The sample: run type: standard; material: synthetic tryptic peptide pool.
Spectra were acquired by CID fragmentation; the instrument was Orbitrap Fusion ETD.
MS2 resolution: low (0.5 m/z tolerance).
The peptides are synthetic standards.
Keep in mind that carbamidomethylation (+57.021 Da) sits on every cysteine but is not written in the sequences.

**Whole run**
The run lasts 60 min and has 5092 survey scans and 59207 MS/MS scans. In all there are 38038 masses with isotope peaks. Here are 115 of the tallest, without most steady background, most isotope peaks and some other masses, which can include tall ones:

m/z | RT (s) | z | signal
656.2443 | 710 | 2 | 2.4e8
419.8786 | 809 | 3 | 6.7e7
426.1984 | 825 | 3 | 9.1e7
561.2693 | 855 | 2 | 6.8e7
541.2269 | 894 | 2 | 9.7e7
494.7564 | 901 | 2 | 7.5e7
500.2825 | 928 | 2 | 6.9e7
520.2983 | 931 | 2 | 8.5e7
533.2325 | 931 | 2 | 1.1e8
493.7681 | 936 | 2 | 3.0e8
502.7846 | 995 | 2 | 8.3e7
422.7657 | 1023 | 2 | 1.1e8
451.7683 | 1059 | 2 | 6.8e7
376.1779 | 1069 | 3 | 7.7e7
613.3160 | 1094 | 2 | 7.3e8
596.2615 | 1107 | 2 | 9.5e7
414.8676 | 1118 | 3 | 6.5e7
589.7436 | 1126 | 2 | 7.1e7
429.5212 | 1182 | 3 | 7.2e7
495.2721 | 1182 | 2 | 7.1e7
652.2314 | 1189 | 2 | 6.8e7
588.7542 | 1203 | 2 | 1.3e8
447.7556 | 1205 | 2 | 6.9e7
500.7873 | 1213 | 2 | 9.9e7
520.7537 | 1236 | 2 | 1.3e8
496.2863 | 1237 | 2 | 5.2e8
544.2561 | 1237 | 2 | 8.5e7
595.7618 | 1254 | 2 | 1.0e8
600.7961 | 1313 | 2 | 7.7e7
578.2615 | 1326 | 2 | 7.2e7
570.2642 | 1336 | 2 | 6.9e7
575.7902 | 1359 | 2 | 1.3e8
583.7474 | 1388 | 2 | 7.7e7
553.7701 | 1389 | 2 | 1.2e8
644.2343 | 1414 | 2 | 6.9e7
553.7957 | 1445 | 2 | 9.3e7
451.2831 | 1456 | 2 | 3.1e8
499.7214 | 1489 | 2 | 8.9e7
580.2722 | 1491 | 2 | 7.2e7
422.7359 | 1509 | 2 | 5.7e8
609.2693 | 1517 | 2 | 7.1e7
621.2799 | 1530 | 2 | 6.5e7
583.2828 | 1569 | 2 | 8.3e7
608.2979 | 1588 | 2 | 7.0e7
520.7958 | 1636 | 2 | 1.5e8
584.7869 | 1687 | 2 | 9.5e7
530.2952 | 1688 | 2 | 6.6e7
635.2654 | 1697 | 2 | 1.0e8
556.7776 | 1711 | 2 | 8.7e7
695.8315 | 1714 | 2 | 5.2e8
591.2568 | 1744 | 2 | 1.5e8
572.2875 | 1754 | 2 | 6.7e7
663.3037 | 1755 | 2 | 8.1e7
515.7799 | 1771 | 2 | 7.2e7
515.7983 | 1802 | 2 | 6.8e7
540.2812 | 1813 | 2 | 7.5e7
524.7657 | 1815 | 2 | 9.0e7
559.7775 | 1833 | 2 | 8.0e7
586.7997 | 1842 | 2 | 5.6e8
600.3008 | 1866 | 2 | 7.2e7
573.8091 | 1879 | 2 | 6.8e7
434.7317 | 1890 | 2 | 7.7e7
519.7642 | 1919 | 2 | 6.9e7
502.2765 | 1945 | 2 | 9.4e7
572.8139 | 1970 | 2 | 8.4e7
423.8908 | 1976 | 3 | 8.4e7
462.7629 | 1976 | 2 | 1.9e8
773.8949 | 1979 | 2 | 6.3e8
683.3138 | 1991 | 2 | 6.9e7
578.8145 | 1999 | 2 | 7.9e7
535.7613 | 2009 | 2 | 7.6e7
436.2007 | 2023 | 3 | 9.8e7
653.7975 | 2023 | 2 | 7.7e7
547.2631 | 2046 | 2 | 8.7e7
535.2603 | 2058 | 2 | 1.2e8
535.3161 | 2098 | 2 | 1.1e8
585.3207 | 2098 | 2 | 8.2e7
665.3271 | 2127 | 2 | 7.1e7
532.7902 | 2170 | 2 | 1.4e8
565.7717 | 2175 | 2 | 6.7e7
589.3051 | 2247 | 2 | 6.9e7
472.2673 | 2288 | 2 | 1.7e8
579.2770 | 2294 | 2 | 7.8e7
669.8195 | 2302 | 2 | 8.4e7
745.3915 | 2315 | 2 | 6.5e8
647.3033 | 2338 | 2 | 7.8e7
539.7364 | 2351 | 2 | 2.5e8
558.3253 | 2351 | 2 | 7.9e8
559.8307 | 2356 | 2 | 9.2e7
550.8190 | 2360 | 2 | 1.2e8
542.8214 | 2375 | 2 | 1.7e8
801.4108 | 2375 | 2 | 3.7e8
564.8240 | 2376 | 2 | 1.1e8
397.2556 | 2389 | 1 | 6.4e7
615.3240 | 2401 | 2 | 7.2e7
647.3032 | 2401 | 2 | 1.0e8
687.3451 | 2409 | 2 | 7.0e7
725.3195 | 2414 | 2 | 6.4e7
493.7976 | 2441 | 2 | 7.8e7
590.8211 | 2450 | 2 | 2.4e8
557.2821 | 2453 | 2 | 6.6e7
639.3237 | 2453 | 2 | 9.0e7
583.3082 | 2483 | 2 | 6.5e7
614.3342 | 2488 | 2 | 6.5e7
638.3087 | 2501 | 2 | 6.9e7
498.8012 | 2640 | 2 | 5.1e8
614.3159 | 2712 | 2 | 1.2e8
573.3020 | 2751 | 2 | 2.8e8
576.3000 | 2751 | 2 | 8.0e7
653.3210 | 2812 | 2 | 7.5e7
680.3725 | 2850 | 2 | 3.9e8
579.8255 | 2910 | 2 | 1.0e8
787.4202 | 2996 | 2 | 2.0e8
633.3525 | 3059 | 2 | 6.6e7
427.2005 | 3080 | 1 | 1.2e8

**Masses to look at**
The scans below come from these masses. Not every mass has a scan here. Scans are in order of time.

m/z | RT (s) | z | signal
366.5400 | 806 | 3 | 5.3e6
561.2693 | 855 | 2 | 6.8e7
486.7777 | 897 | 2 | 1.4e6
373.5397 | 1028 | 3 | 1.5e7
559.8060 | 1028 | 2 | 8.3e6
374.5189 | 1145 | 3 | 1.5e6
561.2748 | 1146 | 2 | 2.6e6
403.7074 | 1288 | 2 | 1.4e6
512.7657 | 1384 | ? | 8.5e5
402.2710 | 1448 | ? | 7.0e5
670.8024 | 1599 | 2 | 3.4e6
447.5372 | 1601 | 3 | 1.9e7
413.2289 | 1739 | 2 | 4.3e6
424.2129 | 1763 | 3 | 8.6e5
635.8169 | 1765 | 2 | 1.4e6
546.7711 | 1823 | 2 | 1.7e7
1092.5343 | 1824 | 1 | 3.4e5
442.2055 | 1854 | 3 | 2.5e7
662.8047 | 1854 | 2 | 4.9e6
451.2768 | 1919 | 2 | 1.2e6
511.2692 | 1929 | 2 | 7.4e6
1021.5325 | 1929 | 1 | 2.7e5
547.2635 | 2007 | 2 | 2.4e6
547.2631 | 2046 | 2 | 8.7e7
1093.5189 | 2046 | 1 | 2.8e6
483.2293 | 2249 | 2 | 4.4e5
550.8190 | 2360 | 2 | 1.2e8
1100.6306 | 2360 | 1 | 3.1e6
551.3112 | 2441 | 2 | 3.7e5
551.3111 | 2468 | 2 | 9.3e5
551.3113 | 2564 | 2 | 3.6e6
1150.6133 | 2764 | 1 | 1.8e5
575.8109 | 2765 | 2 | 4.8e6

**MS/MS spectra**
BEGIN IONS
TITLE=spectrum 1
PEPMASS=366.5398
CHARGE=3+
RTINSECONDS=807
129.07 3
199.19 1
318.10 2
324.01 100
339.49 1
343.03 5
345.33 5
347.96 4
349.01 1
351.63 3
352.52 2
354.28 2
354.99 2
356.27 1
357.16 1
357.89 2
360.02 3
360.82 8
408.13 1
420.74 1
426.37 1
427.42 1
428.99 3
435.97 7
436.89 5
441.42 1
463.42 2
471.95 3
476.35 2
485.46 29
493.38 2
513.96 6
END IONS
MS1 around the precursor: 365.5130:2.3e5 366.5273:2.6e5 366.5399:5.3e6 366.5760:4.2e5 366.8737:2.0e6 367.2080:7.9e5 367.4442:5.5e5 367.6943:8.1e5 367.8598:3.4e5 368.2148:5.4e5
Best hit: QKHGAITNTK (likely, 65%); else another sequence or form (long shot, 35%)
Fragment assignments:
| m/z | ion |
|---|---|
| 324.01 | y(9) 3+ or y(6) 2+ |
| 485.46 | y(9) 2+ |

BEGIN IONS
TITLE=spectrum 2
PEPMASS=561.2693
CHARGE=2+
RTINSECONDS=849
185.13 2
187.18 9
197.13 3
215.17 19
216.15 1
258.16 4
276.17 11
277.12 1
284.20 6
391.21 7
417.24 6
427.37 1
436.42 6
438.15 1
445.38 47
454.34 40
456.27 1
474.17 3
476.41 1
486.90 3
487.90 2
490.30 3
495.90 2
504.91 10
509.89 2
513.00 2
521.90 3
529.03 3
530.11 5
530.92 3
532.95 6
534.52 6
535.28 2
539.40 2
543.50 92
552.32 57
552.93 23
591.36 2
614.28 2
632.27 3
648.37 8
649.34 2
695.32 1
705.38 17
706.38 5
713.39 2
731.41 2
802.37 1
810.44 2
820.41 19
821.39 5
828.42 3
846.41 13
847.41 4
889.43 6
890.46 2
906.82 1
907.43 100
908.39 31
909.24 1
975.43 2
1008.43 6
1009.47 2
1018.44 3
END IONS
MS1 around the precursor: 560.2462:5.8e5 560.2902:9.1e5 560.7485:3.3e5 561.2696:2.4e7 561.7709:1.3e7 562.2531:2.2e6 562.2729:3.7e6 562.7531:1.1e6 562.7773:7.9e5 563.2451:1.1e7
Best hit: LTSN(deam)GGTVDEK (near certain, 99%)
Fragment assignments:
| m/z | ion |
|---|---|
| 907.43 | y(9) |
| 552.32 | parent-H2O 2+ |
| 445.38 | y(9)-H2O 2+ |
| 454.34 | y(9) 2+ |
| 908.39 | y(9) M+1 |
| 820.41 | y(8) |
| 215.17 | b(2) |
| 705.38 | y(7) |
| 846.41 | b(9) |
| 276.17 | y(2) |
| 504.91 | y(10) 2+ |
| 187.18 | a(2) |
| 648.37 | y(6) |
| 391.21 | y(3) |
| 284.20 | b(3)-H2O |
| 889.43 | y(9)-H2O |
| 1008.43 | y(10) |
| 417.24 | b(4) |
| 821.39 | y(8) M+1 |
| 706.38 | y(7) M+1 |
| 258.16 | y(2)-H2O |
| 847.41 | b(9) M+1 |
| 490.30 | y(4) |
| 828.42 | b(9)-H2O |
| 632.27 | b(7) |
| 197.13 | b(2)-H2O |
| 474.17 | b(5) |
| 614.28 | b(7)-H2O |
| 649.34 | y(6) M+1 |
| 1009.47 | y(10) M+1 |
| 591.36 | y(5) |
| 975.43 | b(10) |
| 731.41 | b(8) |
| 713.39 | b(8)-H2O |
| 456.27 | b(5)-H2O |

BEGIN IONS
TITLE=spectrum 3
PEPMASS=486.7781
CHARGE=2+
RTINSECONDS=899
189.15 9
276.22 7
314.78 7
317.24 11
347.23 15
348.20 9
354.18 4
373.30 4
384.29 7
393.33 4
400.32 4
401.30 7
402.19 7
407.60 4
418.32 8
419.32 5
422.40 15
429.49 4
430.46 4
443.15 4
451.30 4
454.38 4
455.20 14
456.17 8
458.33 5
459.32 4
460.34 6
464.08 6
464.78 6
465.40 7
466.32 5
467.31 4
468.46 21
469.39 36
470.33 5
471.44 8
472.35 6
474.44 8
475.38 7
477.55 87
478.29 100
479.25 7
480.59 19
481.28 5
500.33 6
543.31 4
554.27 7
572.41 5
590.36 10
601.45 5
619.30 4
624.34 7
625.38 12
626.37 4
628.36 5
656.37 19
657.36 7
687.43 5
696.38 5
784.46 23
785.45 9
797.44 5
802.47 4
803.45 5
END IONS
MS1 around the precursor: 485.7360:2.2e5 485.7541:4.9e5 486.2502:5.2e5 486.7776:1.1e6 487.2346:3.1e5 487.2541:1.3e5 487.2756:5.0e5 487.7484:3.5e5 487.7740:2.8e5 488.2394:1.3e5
Best hit: unassigned

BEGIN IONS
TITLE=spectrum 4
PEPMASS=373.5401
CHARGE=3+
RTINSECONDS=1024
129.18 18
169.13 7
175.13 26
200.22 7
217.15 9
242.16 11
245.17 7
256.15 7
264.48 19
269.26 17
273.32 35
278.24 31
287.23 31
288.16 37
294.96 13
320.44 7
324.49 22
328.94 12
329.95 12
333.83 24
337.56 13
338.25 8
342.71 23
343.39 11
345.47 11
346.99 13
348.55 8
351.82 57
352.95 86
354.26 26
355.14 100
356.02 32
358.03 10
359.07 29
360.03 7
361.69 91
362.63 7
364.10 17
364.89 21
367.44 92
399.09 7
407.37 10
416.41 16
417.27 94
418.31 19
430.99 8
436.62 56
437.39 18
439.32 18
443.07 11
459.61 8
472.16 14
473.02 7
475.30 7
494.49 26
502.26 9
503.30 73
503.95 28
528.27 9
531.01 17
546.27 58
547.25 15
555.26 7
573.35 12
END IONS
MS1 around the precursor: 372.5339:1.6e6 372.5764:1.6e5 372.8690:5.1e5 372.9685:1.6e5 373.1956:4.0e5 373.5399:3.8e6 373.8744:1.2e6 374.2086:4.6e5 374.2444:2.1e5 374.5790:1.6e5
Best hit: LKETTEEIR (near certain, 99%)
Fragment assignments:
| m/z | ion |
|---|---|
| 417.27 | y(3) |
| 503.30 | y(8) 2+ |
| 546.27 | y(4) |
| 351.82 | b(6) 2+ |
| 288.16 | y(2) |
| 287.23 | b(5) 2+ |
| 175.13 | y(1) |
| 324.49 | y(5) 2+ |
| 418.31 | y(3) M+1 |
| 439.32 | y(7) 2+ |
| 416.41 | b(7) 2+ |
| 547.25 | y(4) M+1 |
| 472.16 | b(4) |
| 573.35 | b(5) |
| 242.16 | b(2) |
| 555.26 | b(5)-H2O |

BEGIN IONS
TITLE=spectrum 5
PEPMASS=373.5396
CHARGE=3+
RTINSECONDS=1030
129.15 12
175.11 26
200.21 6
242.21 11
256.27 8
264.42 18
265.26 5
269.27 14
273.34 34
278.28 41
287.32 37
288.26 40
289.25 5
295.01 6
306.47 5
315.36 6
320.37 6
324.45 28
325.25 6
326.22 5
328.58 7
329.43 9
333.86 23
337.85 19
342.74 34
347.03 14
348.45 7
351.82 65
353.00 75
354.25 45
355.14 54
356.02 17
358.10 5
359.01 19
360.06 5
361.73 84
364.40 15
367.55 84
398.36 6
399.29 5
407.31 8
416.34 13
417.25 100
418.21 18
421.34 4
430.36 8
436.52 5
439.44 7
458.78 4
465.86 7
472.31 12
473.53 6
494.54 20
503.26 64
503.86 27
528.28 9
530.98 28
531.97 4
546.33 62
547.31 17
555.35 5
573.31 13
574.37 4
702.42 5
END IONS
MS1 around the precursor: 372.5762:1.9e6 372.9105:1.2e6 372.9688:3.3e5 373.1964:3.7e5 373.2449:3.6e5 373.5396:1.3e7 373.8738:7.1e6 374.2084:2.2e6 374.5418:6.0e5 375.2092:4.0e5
Same precursor as scan 4 and at about the same time. Recurring here: scan 4's b(7) 2+, y(1), y(2), y(3), y(4), y(5) 2+, y(7) 2+ and y(8) 2+.
Best hit: LKETTEEIR (near certain, 99%)
Fragment assignments:
| m/z | ion |
|---|---|
| 417.25 | y(3) |
| 367.55 | parent-H2O 3+ |
| 351.82 | b(6) 2+ |
| 503.26 | y(8) 2+ |
| 546.33 | y(4) |
| 288.26 | y(2) |
| 287.32 | b(5) 2+ |
| 324.45 | y(5) 2+ |
| 175.11 | y(1) |
| 418.21 | y(3) M+1 |
| 547.31 | y(4) M+1 |
| 416.34 | b(7) 2+ |
| 573.31 | b(5) |
| 472.31 | b(4) |
| 242.21 | b(2) |
| 407.31 | b(7)-H2O 2+ |
| 430.36 | y(7)-H2O 2+ |
| 439.44 | y(7) 2+ |
| 702.42 | b(6) |
| 555.35 | b(5)-H2O |
| 574.37 | b(5) M+1 |

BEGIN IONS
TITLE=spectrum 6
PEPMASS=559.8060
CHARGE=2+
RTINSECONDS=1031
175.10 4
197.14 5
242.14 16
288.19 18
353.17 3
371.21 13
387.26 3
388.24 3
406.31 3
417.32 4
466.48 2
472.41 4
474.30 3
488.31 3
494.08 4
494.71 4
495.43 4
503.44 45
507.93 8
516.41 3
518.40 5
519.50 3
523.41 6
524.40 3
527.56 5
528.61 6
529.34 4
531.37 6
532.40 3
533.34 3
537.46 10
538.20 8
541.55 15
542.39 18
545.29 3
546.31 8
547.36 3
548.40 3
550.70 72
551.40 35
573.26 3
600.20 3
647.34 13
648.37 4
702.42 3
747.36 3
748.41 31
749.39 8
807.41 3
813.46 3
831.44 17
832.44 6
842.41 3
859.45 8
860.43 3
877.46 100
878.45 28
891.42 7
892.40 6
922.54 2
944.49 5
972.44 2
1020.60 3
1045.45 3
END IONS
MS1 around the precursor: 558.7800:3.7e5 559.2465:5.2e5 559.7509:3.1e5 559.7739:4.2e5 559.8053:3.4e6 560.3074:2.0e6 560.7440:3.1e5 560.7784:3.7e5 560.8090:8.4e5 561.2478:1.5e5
The same neutral mass as scan 5, at another charge and at about the same time. Recurring here: that scan's b(4), b(5), b(6), y(1), y(2), y(3), y(4) and y(8) 2+.
Best hit: LKETTEEIR (near certain, 99%)
Fragment assignments:
| m/z | ion |
|---|---|
| 877.46 | y(7) |
| 550.70 | parent-H2O 2+ |
| 503.44 | y(8) 2+ |
| 748.41 | y(6) |
| 878.45 | y(7) M+1 |
| 288.19 | y(2) |
| 831.44 | b(7) |
| 242.14 | b(2) |
| 647.34 | y(5) |
| 371.21 | b(3) |
| 859.45 | y(7)-H2O |
| 546.31 | y(4) |
| 749.39 | y(6) M+1 |
| 832.44 | b(7) M+1 |
| 944.49 | b(8) |
| 529.34 | y(4)-NH3 |
| 417.32 | y(3) |
| 648.37 | y(5) M+1 |
| 472.41 | b(4) |
| 175.10 | y(1) |
| 702.42 | b(6) |
| 547.36 | y(4) M+1 |
| 813.46 | b(7)-H2O |
| 573.26 | b(5) |
| 353.17 | b(3)-H2O |

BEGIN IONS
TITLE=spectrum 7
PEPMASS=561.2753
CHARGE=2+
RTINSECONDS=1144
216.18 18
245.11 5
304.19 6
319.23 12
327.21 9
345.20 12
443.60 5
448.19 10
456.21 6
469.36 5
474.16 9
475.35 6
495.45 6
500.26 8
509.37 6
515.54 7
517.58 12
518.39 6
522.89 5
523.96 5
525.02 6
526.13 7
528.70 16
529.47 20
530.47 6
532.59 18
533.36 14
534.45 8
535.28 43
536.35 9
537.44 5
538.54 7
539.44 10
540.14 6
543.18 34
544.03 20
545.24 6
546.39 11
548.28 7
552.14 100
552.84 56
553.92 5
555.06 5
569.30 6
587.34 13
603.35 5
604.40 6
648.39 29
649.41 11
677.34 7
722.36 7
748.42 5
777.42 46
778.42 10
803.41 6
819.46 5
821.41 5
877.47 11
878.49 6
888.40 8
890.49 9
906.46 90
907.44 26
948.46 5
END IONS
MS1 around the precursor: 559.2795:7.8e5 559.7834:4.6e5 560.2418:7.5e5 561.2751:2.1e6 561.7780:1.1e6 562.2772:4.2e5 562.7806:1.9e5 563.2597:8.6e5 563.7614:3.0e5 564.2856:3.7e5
Best hit: SKEELSEGSR (near certain, 99%)
Fragment assignments:
| m/z | ion |
|---|---|
| 552.14 | parent-H2O 2+ |
| 906.46 | y(8) |
| 777.42 | y(7) |
| 535.28 | y(5) |
| 648.39 | y(6) |
| 907.44 | y(8) M+1 |
| 216.18 | b(2) |
| 587.34 | b(5) |
| 345.20 | b(3) |
| 319.23 | y(3) |
| 649.41 | y(6) M+1 |
| 778.42 | y(7) M+1 |
| 448.19 | y(4) |
| 327.21 | b(3)-H2O |
| 474.16 | b(4) |
| 536.35 | y(5) M+1 |
| 888.40 | y(8)-H2O |
| 456.21 | b(4)-H2O |
| 569.30 | b(5)-H2O |
| 803.41 | b(7) |
| 245.11 | y(2)-NH3 |

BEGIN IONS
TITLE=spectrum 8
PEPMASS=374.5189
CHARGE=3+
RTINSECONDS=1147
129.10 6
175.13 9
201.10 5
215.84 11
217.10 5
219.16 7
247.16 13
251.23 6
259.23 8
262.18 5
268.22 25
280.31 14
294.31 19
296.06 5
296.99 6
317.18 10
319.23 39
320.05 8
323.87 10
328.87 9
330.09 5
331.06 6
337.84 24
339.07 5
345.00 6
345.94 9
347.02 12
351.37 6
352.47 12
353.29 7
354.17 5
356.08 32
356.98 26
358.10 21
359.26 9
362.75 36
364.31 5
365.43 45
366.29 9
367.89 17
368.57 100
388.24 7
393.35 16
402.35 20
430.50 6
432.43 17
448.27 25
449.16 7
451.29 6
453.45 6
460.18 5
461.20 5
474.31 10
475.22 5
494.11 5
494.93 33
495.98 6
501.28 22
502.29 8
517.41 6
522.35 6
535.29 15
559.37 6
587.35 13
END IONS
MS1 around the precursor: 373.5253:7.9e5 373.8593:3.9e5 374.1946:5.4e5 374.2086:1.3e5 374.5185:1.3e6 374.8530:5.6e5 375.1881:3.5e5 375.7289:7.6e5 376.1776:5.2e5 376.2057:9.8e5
Same neutral mass as scan 7, in a different charge state and at about the same time. Shared peaks include scan 7's b(5), y(3), y(4) and y(5).
Best hit: SKEELSEGSR (near certain, 99%)
Fragment assignments:
| m/z | ion |
|---|---|
| 368.57 | parent-H2O 3+ |
| 319.23 | y(3) |
| 268.22 | y(5) 2+ |
| 448.27 | y(4) |
| 337.84 | b(6) 2+ |
| 402.35 | b(7) 2+ |
| 294.31 | b(5) 2+ |
| 393.35 | b(7)-H2O 2+ |
| 535.29 | y(5) |
| 587.35 | b(5) |
| 317.18 | a(3) |
| 474.31 | b(4) or b(9) 2+ |
| 328.87 | b(6)-H2O 2+ |
| 175.13 | y(1) |
| 449.16 | y(4) M+1 |
| 262.18 | y(2) |

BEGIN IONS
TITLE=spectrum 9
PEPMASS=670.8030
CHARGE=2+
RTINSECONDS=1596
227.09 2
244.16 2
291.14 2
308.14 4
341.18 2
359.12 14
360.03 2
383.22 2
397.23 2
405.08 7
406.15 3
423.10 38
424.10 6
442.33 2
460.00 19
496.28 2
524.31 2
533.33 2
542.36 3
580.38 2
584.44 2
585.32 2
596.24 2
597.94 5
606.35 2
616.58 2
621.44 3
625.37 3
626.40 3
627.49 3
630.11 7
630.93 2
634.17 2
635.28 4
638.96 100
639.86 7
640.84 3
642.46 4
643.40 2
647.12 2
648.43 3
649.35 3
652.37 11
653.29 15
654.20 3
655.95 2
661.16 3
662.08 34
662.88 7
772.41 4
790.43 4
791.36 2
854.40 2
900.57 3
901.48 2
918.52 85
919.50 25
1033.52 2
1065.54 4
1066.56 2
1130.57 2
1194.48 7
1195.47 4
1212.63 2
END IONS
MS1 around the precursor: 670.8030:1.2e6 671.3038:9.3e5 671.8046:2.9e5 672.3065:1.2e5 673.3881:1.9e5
Best hit: CM(ox)DPRLEFEK (very likely, 95%)
Fragment assignments:
| m/z | ion |
|---|---|
| 918.52 | y(7) |
| 423.10 | b(3) or y(3) |
| 662.08 | parent-H2O 2+ |
| 919.50 | y(7) M+1 |
| 460.00 | y(7) 2+ or b(7) 2+ |
| 1194.48 | b(9) |
| 308.14 | b(2) |
| 772.41 | b(6)-NH3 |
| 1065.54 | b(8) |
| 1195.47 | b(9) M+1 |
| 1033.52 | y(8) |
| 1066.56 | b(8) M+1 |

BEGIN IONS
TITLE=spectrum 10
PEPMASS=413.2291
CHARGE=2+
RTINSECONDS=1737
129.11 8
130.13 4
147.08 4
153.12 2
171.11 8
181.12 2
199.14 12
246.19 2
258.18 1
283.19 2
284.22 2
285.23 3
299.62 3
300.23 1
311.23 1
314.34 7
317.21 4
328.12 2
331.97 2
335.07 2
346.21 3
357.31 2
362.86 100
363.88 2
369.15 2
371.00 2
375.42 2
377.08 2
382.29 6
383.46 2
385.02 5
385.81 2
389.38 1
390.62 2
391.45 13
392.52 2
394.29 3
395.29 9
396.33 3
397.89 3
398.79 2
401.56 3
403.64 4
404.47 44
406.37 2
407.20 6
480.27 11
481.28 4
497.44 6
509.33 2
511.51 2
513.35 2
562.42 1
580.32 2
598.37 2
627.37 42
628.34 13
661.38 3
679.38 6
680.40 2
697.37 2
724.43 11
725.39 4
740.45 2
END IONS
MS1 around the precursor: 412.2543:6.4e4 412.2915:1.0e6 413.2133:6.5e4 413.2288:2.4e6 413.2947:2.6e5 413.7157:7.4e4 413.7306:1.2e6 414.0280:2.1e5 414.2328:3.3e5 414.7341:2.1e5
Best hit: TPFYAVK (near certain, 99%)
Fragment assignments:
| m/z | ion |
|---|---|
| 362.86 | y(6) 2+ |
| 404.47 | parent-H2O 2+ |
| 627.37 | y(5) |
| 628.34 | y(5) M+1 |
| 199.14 | b(2) |
| 724.43 | y(6) |
| 480.27 | y(4) |
| 129.11 | y(1)-H2O |
| 171.11 | a(2) |
| 679.38 | b(6) |
| 725.39 | y(6) M+1 |
| 317.21 | y(3) |
| 147.08 | y(1) |
| 346.21 | b(3) |
| 661.38 | b(6)-H2O |
| 580.32 | b(5) |
| 328.12 | b(3)-H2O |
| 680.40 | b(6) M+1 |

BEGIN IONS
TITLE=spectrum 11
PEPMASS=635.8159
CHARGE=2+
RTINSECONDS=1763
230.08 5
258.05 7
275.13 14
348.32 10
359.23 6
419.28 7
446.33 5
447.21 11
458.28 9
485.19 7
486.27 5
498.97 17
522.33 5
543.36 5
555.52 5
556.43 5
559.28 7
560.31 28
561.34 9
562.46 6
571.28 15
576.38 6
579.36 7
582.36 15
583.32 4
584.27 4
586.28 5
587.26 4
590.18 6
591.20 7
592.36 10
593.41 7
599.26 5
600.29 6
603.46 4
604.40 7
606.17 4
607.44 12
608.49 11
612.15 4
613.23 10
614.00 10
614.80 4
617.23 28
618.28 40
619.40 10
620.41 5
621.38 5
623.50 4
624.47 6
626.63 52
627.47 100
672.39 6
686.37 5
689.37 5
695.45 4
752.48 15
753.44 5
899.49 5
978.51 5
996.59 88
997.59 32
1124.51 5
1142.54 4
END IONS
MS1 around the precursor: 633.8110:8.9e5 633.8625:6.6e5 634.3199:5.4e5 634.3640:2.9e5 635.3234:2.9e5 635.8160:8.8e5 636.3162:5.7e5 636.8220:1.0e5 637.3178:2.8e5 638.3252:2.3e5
Best hit: CNPFGIYGSKK (near certain, 99%)
Fragment assignments:
| m/z | ion |
|---|---|
| 996.59 | y(9) |
| 626.63 | parent-H2O 2+ |
| 997.59 | y(9) M+1 |
| 498.97 | y(9) 2+ |
| 752.48 | y(7) |
| 582.36 | y(5) |
| 275.13 | b(2) |
| 348.32 | y(6) 2+ |
| 559.28 | b(5)-NH3 |
| 258.05 | b(2)-NH3 |
| 419.28 | y(4) |
| 576.38 | b(5) |
| 672.39 | b(6)-NH3 |
| 753.44 | y(7) M+1 |
| 899.49 | y(8) |
| 1124.51 | b(10) |
| 689.37 | b(6) |
| 583.32 | y(5) M+1 |
| 695.45 | y(6) |

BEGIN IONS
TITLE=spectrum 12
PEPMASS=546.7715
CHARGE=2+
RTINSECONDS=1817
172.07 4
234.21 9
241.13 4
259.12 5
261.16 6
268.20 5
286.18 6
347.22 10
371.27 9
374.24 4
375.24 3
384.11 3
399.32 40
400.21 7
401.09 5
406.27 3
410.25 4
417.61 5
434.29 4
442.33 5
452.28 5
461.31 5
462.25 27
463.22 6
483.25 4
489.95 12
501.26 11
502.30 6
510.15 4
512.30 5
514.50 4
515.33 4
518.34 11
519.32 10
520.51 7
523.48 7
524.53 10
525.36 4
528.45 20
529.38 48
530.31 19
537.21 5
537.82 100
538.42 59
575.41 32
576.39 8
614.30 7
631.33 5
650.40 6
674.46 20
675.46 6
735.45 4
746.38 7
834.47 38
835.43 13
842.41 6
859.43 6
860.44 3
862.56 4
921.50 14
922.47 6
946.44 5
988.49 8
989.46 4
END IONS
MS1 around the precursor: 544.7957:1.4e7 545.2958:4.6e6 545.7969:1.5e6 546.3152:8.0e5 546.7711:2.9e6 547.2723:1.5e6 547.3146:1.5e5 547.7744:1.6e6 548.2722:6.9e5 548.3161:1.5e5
Best hit: NGSCVLDLSK (near certain, 99%)
Fragment assignments:
| m/z | ion |
|---|---|
| 537.82 | parent-H2O 2+ |
| 834.47 | y(7) |
| 575.41 | y(5) |
| 462.25 | y(4) |
| 674.46 | y(6) |
| 921.50 | y(8) |
| 835.43 | y(7) M+1 |
| 489.95 | y(9) 2+ |
| 518.34 | b(5) |
| 501.26 | b(5)-NH3 |
| 347.22 | y(3) |
| 234.21 | y(2) |
| 576.39 | y(5) M+1 |
| 746.38 | b(7) |
| 614.30 | b(6)-NH3 |
| 675.46 | y(6) M+1 |
| 859.43 | b(8) |
| 842.41 | b(8)-NH3 |
| 463.22 | y(4) M+1 |
| 922.47 | y(8) M+1 |
| 631.33 | b(6) |
| 259.12 | b(3) |
| 461.31 | y(8) 2+ |
| 946.44 | b(9) |
| 241.13 | b(3)-H2O |
| 172.07 | b(2) |
| 860.44 | b(8) M+1 |

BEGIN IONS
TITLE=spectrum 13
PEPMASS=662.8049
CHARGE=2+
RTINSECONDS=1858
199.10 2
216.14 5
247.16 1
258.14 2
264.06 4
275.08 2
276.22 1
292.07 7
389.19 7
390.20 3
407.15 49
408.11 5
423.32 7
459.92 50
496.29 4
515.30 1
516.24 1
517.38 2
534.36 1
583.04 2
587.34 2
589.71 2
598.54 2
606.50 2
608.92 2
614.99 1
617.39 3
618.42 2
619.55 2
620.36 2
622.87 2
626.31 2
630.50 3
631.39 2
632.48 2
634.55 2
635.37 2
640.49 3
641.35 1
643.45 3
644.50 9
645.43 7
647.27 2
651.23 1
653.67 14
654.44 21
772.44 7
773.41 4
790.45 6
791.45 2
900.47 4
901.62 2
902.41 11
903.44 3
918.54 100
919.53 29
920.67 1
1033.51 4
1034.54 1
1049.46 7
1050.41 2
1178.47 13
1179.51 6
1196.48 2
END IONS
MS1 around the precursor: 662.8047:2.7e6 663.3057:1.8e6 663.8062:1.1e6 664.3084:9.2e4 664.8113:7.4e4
Compared with scan 9, this peptide measures about 16.00 Da lighter. Recurring here: that scan's y(7) and y(8). Shifted by that mass: scan 9's b(2) to 292.07, b(8) to 1049.46, b(9) to 1178.47.
Best hit: CMDPRLEFEK (near certain, 99%)
Fragment assignments:
| m/z | ion |
|---|---|
| 918.54 | y(7) |
| 459.92 | y(7) 2+ |
| 407.15 | b(3) |
| 919.53 | y(7) M+1 |
| 653.67 | parent-H2O 2+ |
| 1178.47 | b(9) |
| 902.41 | b(7) |
| 292.07 | b(2) |
| 423.32 | y(3) |
| 1049.46 | b(8) |
| 389.19 | b(3)-H2O |
| 1179.51 | b(9) M+1 |
| 408.11 | b(3) M+1 |
| 773.41 | b(6) |
| 1033.51 | y(8) |
| 900.47 | y(7)-H2O |
| 264.06 | a(2) |
| 903.44 | b(7) M+1 |
| 901.62 | y(7)-H2O M+1 |
| 1050.41 | b(8) M+1 |
| 1034.54 | y(8) M+1 |

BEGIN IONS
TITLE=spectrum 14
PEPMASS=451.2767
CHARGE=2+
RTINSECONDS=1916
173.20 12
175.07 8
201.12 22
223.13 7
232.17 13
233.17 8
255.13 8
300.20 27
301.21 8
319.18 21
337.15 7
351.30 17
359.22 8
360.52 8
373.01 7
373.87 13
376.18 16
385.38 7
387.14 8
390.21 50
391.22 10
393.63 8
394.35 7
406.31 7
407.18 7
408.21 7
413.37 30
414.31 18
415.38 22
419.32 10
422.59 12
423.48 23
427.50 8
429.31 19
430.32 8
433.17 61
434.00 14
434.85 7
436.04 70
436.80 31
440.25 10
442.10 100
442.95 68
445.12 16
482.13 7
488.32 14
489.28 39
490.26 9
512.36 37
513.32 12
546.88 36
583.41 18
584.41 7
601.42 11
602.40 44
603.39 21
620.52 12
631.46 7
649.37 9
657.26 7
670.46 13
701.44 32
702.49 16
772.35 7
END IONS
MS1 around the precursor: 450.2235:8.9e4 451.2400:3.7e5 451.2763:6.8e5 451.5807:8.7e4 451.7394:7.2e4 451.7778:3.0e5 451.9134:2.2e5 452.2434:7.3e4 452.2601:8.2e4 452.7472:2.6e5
Best hit: SLVLVASGR (near certain, 99%)
Fragment assignments:
| m/z | ion |
|---|---|
| 442.10 | parent-H2O 2+ |
| 390.21 | y(4) |
| 602.40 | y(6) |
| 489.28 | y(5) |
| 512.36 | b(5) |
| 701.44 | y(7) |
| 413.37 | b(4) |
| 300.20 | b(3) |
| 201.12 | b(2) |
| 603.39 | y(6) M+1 |
| 319.18 | y(3) |
| 583.41 | b(6) |
| 351.30 | y(7) 2+ |
| 702.49 | y(7) M+1 |
| 232.17 | y(2) |
| 670.46 | b(7) |
| 173.20 | a(2) |
| 513.32 | b(5) M+1 |
| 391.22 | y(4) M+1 |
| 490.26 | y(5) M+1 |
| 175.07 | y(1) |
| 385.38 | a(4) |

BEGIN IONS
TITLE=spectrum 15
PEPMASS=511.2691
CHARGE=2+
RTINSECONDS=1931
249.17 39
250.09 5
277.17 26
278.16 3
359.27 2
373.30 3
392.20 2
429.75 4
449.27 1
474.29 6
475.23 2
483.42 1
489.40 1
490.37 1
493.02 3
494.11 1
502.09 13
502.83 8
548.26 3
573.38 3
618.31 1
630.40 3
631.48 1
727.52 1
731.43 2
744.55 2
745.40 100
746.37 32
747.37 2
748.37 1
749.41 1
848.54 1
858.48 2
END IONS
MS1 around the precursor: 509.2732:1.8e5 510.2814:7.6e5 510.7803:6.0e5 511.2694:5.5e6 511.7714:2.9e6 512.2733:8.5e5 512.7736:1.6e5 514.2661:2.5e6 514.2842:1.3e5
Best hit: FEDKQVQK (near certain, 98%)
Fragment assignments:
| m/z | ion |
|---|---|
| 745.40 | y(6) |
| 249.17 | a(2) |
| 746.37 | y(6) M+1 |
| 277.17 | b(2) |
| 373.30 | y(6) 2+ |
| 630.40 | y(5) |
| 747.37 | b(6) |
| 631.48 | y(5) M+1 |
| 748.37 | b(6) M+1 |

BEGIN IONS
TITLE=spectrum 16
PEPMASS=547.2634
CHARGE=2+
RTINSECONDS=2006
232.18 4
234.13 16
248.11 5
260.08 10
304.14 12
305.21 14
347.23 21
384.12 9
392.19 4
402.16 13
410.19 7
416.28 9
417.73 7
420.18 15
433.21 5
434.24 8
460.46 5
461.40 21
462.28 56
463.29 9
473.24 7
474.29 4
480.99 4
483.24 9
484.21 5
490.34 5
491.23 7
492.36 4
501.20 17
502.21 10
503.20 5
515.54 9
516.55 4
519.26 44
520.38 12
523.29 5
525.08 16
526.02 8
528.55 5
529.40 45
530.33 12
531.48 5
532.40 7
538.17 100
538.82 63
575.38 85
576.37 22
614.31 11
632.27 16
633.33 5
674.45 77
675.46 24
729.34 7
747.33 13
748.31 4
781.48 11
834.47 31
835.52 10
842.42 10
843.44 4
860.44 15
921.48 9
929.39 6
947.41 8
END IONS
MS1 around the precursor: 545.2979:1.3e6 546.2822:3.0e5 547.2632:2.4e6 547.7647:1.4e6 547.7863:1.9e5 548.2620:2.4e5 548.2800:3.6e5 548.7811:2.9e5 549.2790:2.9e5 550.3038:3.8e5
Compared with scan 12, the neutral mass is about 0.98 Da heavier. Shared peaks include that scan's y(2), y(3), y(4), y(5), y(6), y(7), y(8) and y(8) 2+.
Best hit: N(deam)GSCVLDLSK (near certain, 98%)
Fragment assignments:
| m/z | ion |
|---|---|
| 538.17 | parent-H2O 2+ |
| 575.38 | y(5) |
| 674.45 | y(6) |
| 462.28 | y(4) |
| 519.26 | b(5) |
| 834.47 | y(7) |
| 675.46 | y(6) M+1 |
| 576.37 | y(5) M+1 |
| 347.23 | y(3) |
| 461.40 | y(8) 2+ |
| 501.20 | b(5)-H2O |
| 632.27 | b(6) |
| 234.13 | y(2) |
| 860.44 | b(8) |
| 420.18 | b(4) |
| 747.33 | b(7) |
| 402.16 | b(4)-H2O |
| 520.38 | b(5) M+1 |
| 614.31 | b(6)-H2O |
| 835.52 | y(7) M+1 |
| 260.08 | b(3) |
| 842.42 | b(8)-H2O |
| 463.29 | y(4) M+1 |
| 921.48 | y(8) |
| 947.41 | b(9) |
| 417.73 | y(7) 2+ |
| 491.23 | a(5) |
| 729.34 | b(7)-H2O |
| 929.39 | b(9)-H2O |
| 633.33 | b(6) M+1 |
| 748.31 | b(7) M+1 |
| 392.19 | a(4) |
| 232.18 | a(3) |

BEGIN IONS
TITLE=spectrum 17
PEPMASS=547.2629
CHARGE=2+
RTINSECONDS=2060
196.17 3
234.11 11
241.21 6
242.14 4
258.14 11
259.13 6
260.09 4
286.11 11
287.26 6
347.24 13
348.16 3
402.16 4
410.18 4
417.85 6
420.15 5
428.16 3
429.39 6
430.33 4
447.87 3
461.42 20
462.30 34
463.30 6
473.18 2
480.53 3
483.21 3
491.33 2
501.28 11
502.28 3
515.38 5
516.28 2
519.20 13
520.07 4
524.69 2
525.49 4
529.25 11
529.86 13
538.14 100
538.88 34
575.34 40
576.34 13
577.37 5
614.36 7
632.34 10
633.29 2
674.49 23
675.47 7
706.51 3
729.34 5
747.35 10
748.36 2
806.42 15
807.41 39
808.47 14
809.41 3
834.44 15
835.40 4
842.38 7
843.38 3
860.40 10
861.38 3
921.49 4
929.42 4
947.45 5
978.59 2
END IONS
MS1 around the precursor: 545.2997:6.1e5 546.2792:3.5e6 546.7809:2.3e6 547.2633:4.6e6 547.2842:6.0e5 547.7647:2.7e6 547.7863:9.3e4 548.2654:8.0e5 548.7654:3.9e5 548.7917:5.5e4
The same precursor as scan 16. The peaks in common include scan 16's y(2), y(3), y(4), y(5), y(6), y(7), y(8) and y(8) 2+.
Best hit: N(deam)GSCVLDLSK (near certain, 99%)
Fragment assignments:
| m/z | ion |
|---|---|
| 538.14 | parent-H2O 2+ |
| 575.34 | y(5) |
| 462.30 | y(4) |
| 674.49 | y(6) |
| 461.42 | y(8) 2+ |
| 834.44 | y(7) |
| 347.24 | y(3) |
| 519.20 | b(5) |
| 576.34 | y(5) M+1 |
| 234.11 | y(2) |
| 501.28 | b(5)-H2O |
| 860.40 | b(8) |
| 632.34 | b(6) |
| 747.35 | b(7) |
| 842.38 | b(8)-H2O |
| 675.47 | y(6) M+1 |
| 614.36 | b(6)-H2O |
| 463.30 | y(4) M+1 |
| 947.45 | b(9) |
| 420.15 | b(4) |
| 729.34 | b(7)-H2O |
| 835.40 | y(7) M+1 |
| 929.42 | b(9)-H2O |
| 520.07 | b(5) M+1 |
| 402.16 | b(4)-H2O |
| 921.49 | y(8) |
| 861.38 | b(8) M+1 |
| 748.36 | b(7) M+1 |
| 978.59 | y(9) |
| 633.29 | b(6) M+1 |

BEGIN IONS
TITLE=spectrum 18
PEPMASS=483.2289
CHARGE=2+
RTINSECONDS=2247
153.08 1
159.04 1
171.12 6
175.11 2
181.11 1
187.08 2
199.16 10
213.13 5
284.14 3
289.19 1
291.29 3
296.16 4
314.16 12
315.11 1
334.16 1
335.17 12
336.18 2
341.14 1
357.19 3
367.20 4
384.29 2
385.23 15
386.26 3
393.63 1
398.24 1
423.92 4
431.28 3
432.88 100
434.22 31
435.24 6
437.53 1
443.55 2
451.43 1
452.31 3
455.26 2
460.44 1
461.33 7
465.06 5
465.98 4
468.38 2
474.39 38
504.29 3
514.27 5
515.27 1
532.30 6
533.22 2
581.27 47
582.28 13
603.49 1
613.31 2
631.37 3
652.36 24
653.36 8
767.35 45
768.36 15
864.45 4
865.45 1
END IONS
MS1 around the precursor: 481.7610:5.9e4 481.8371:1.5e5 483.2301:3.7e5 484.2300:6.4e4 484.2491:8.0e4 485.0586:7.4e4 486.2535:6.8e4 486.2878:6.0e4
Best hit: TPDAFVCR (near certain, 99%)
Fragment assignments:
| m/z | ion |
|---|---|
| 432.88 | y(7) 2+ |
| 581.27 | y(4) |
| 767.35 | y(6) |
| 474.39 | parent-H2O 2+ |
| 434.22 | y(3) |
| 652.36 | y(5) |
| 768.36 | y(6) M+1 |
| 385.23 | b(4) |
| 582.28 | y(4) M+1 |
| 335.17 | y(2) |
| 314.16 | b(3) |
| 199.16 | b(2) |
| 653.36 | y(5) M+1 |
| 532.30 | b(5) |
| 171.12 | a(2) |
| 435.24 | y(3) M+1 |
| 514.27 | b(5)-H2O |
| 367.20 | b(4)-H2O |
| 296.16 | b(3)-H2O |
| 864.45 | y(7) |
| 357.19 | a(4) |
| 631.37 | b(6) |
| 291.29 | y(4) 2+ |
| 504.29 | a(5) |
| 386.26 | b(4) M+1 |
| 175.11 | y(1) |
| 613.31 | b(6)-H2O |
| 384.29 | y(6) 2+ |
| 533.22 | b(5) M+1 |
| 865.45 | y(7) M+1 |
| 515.27 | b(5)-H2O M+1 |

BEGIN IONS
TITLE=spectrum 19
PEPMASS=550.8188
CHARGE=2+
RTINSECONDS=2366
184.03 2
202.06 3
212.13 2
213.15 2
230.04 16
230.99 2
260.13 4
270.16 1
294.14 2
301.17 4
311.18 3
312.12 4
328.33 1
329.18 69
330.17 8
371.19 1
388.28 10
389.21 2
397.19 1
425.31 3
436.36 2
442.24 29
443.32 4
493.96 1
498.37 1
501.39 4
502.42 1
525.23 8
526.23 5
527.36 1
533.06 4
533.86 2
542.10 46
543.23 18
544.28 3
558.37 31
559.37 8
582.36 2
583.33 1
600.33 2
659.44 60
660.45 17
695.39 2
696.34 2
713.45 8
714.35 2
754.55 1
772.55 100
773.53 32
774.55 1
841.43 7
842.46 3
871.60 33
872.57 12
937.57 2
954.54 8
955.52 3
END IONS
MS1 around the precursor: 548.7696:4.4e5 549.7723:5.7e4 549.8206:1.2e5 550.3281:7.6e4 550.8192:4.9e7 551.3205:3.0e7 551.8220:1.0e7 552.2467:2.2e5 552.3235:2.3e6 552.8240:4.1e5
Best hit: NDVLTGLQLK (near certain, 99%)
Fragment assignments:
| m/z | ion |
|---|---|
| 772.55 | y(7) |
| 329.18 | b(3) |
| 659.44 | y(6) |
| 542.10 | parent-H2O 2+ |
| 871.60 | y(8) |
| 773.53 | y(7) M+1 |
| 558.37 | y(5) |
| 442.24 | b(4) |
| 660.45 | y(6) M+1 |
| 230.04 | b(2) |
| 872.57 | y(8) M+1 |
| 388.28 | y(3) |
| 713.45 | b(7) |
| 954.54 | b(9) |
| 525.23 | b(5)-H2O |
| 559.37 | y(5) M+1 |
| 841.43 | b(8) |
| 501.39 | y(4) |
| 443.32 | b(4) M+1 |
| 260.13 | y(2) |
| 312.12 | b(3)-NH3 |
| 301.17 | a(3) |
| 425.31 | b(4)-NH3 |
| 311.18 | b(3)-H2O |
| 955.52 | b(9) M+1 |
| 842.46 | b(8) M+1 |
| 202.06 | a(2) |
| 696.34 | b(7)-NH3 |
| 714.35 | b(7) M+1 |
| 600.33 | b(6) |
| 389.21 | y(3) M+1 |
| 937.57 | b(9)-NH3 |
| 582.36 | b(6)-H2O |
| 502.42 | y(4) M+1 |

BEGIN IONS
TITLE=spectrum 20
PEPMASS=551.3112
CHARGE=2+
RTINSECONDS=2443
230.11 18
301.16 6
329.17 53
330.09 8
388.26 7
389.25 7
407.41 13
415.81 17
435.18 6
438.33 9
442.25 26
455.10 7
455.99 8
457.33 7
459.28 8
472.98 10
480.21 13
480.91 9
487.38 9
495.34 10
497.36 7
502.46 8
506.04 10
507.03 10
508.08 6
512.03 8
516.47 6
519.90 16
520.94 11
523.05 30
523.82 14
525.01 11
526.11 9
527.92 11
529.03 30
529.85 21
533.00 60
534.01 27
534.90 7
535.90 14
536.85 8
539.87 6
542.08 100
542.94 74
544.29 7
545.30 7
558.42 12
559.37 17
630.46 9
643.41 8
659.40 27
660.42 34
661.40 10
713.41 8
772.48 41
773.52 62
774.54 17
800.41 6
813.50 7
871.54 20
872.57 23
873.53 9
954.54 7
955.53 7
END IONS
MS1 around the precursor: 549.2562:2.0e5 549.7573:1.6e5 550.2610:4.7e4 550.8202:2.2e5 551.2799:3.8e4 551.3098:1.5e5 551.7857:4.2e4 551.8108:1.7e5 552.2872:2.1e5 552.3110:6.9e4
Relative to scan 19, the neutral mass is about 0.98 Da heavier. The peaks in common include scan 19's b(2), b(3), b(4) and b(7).
Best hit: NDVLTGLQ(deam)LK (very likely, 95%)
Fragment assignments:
| m/z | ion |
|---|---|
| 542.08 | parent-H2O 2+ |
| 773.52 | y(7) |
| 329.17 | b(3) |
| 660.42 | y(6) |
| 442.25 | b(4) |
| 872.57 | y(8) |
| 230.11 | b(2) |
| 774.54 | y(7) M+1 |
| 559.37 | y(5) |
| 661.40 | y(6) M+1 |
| 873.53 | y(8) M+1 |
| 502.46 | y(4) |
| 713.41 | b(7) |
| 643.41 | y(6)-NH3 |
| 389.25 | y(3) |
| 955.53 | b(9) |
| 301.16 | a(3) |

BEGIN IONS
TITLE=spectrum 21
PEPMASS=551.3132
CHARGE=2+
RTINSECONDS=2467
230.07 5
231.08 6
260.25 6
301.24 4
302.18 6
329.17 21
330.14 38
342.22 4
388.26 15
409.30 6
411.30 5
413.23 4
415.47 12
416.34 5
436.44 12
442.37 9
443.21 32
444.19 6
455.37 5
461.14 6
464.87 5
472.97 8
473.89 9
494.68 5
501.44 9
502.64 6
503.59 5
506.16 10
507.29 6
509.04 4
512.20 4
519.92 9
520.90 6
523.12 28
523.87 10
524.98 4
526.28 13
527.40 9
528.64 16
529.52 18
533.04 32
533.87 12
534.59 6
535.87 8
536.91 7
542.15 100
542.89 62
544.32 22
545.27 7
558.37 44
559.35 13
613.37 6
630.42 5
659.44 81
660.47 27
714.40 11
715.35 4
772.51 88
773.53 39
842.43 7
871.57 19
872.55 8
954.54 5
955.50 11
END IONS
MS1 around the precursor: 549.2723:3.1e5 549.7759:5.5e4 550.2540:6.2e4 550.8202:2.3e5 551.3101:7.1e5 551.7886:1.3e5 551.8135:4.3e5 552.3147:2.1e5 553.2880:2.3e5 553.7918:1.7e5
Against scan 19, this peptide measures about 0.99 Da heavier. Shared peaks include that scan's y(2), y(3), y(4), y(5), y(6), y(7) and y(8).
Best hit: N(deam)DVLTGLQLK (very likely, 95%)
Fragment assignments:
| m/z | ion |
|---|---|
| 542.15 | parent-H2O 2+ |
| 772.51 | y(7) |
| 659.44 | y(6) |
| 558.37 | y(5) |
| 773.53 | y(7) M+1 |
| 330.14 | b(3) |
| 443.21 | b(4) |
| 660.47 | y(6) M+1 |
| 544.32 | b(5) |
| 871.57 | y(8) |
| 388.26 | y(3) |
| 526.28 | b(5)-H2O |
| 559.35 | y(5) M+1 |
| 436.44 | y(8) 2+ |
| 955.50 | b(9) |
| 714.40 | b(7) |
| 501.44 | y(4) |
| 872.55 | y(8) M+1 |
| 545.27 | b(5) M+1 |
| 842.43 | b(8) |
| 302.18 | a(3) |
| 231.08 | b(2) |
| 444.19 | b(4) M+1 |
| 260.25 | y(2) |
| 715.35 | b(7) M+1 |

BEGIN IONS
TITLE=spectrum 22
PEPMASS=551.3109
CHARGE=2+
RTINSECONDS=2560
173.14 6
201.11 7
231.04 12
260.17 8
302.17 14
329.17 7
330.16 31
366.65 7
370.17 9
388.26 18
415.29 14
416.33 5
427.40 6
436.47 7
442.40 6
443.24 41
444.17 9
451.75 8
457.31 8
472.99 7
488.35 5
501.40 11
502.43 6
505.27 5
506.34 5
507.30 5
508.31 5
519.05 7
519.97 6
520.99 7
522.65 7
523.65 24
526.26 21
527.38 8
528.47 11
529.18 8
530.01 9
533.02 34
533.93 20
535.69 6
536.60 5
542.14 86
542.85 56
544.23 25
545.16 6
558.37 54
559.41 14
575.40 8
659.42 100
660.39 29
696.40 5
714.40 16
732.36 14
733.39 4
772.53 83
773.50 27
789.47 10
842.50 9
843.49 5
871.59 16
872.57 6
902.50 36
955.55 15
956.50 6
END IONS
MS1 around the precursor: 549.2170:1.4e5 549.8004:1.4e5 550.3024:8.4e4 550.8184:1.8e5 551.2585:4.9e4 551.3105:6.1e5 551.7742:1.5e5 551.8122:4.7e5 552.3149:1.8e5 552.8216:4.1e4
Same precursor as scan 21, but 2 min later. The peaks in common include that scan's y(2), y(3), y(4), y(5), y(6), y(7), y(8) and y(8) 2+.
Best hit: N(deam)DVLTGLQLK (near certain, 98%)
Fragment assignments:
| m/z | ion |
|---|---|
| 659.42 | y(6) |
| 542.14 | parent-H2O 2+ |
| 772.53 | y(7) |
| 558.37 | y(5) |
| 443.24 | b(4) |
| 330.16 | b(3) |
| 660.39 | y(6) M+1 |
| 773.50 | y(7) M+1 |
| 544.23 | b(5) |
| 526.26 | b(5)-H2O |
| 388.26 | y(3) |
| 871.59 | y(8) |
| 714.40 | b(7) |
| 955.55 | b(9) |
| 559.41 | y(5) M+1 |
| 415.29 | a(4) |
| 302.17 | a(3) |
| 231.04 | b(2) |
| 501.40 | y(4) |
| 370.17 | y(3)-H2O |
| 444.17 | b(4) M+1 |
| 842.50 | b(8) |
| 260.17 | y(2) |
| 436.47 | y(8) 2+ |
| 872.57 | y(8) M+1 |
| 545.16 | b(5) M+1 |
| 956.50 | b(9) M+1 |
| 843.49 | b(8) M+1 |
| 696.40 | b(7)-H2O |

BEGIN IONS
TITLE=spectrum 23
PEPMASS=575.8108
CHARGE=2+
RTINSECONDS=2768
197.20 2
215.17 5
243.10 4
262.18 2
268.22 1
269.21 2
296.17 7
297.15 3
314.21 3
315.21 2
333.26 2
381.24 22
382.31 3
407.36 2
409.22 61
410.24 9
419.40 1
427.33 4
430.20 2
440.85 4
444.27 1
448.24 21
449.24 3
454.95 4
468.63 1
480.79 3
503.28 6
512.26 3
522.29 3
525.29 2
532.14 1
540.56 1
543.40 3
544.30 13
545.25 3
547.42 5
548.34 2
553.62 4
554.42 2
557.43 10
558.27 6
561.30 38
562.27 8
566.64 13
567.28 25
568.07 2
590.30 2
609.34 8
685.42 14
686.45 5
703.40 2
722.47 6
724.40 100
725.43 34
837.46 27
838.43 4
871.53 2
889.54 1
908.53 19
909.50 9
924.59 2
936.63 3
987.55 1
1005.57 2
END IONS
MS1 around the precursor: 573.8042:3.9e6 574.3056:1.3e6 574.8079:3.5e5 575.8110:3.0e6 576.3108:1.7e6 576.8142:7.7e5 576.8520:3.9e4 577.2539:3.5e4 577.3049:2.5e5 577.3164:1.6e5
Best hit: EIALYIWDK (near certain, 99%)
Fragment assignments:
| m/z | ion |
|---|---|
| 724.40 | y(5) |
| 409.22 | b(4)-H2O |
| 561.30 | y(4) |
| 725.43 | y(5) M+1 |
| 837.46 | y(6) |
| 448.24 | y(3) |
| 908.53 | y(7) |
| 685.42 | b(6)-H2O |
| 566.64 | parent-H2O 2+ |
| 544.30 | y(4)-NH3 |
| 410.24 | b(4)-H2O M+1 |
| 909.50 | y(7) M+1 |
| 562.27 | y(4) M+1 |
| 296.17 | b(3)-H2O |
| 215.17 | a(2) |
| 686.45 | b(6)-H2O M+1 |
| 243.10 | b(2) |
| 838.43 | y(6) M+1 |
| 427.33 | b(4) |
| 454.95 | y(7) 2+ |
| 449.24 | y(3) M+1 |
| 543.40 | y(4)-H2O |
| 314.21 | b(3) |
| 545.25 | y(4)-NH3 M+1 |
| 871.53 | b(7)-H2O |
| 430.20 | y(3)-H2O |
| 262.18 | y(2) |
| 590.30 | b(5) |
| 703.40 | b(6) |

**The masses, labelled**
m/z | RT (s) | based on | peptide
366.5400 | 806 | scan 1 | QKHGAITNTK (uncertain)
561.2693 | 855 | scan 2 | LTSN(deam)GGTVDEK
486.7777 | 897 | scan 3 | unassigned
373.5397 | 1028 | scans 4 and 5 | LKETTEEIR
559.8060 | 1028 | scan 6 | LKETTEEIR
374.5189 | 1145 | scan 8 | SKEELSEGSR
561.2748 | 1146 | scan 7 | SKEELSEGSR
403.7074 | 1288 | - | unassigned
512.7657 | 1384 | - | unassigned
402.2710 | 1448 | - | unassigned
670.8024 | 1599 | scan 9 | CM(ox)DPRLEFEK
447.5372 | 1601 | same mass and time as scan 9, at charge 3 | CM(ox)DPRLEFEK
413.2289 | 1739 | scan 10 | TPFYAVK
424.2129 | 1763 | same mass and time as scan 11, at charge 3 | CNPFGIYGSKK
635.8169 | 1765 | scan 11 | CNPFGIYGSKK
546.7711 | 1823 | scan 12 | NGSCVLDLSK
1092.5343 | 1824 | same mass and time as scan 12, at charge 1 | NGSCVLDLSK
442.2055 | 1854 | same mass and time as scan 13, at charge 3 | CMDPRLEFEK
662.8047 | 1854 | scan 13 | CMDPRLEFEK
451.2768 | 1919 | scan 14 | SLVLVASGR
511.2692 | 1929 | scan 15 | FEDKQVQK
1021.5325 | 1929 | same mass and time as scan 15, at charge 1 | FEDKQVQK
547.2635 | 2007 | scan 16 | N(deam)GSCVLDLSK
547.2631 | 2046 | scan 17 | N(deam)GSCVLDLSK
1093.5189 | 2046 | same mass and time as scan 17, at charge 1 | N(deam)GSCVLDLSK
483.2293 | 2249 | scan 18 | TPDAFVCR
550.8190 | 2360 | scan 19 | NDVLTGLQLK
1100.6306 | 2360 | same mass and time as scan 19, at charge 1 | NDVLTGLQLK
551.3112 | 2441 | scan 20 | NDVLTGLQ(deam)LK
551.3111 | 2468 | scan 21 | N(deam)DVLTGLQLK
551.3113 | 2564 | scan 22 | N(deam)DVLTGLQLK
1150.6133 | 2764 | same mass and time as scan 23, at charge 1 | EIALYIWDK
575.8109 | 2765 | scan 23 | EIALYIWDK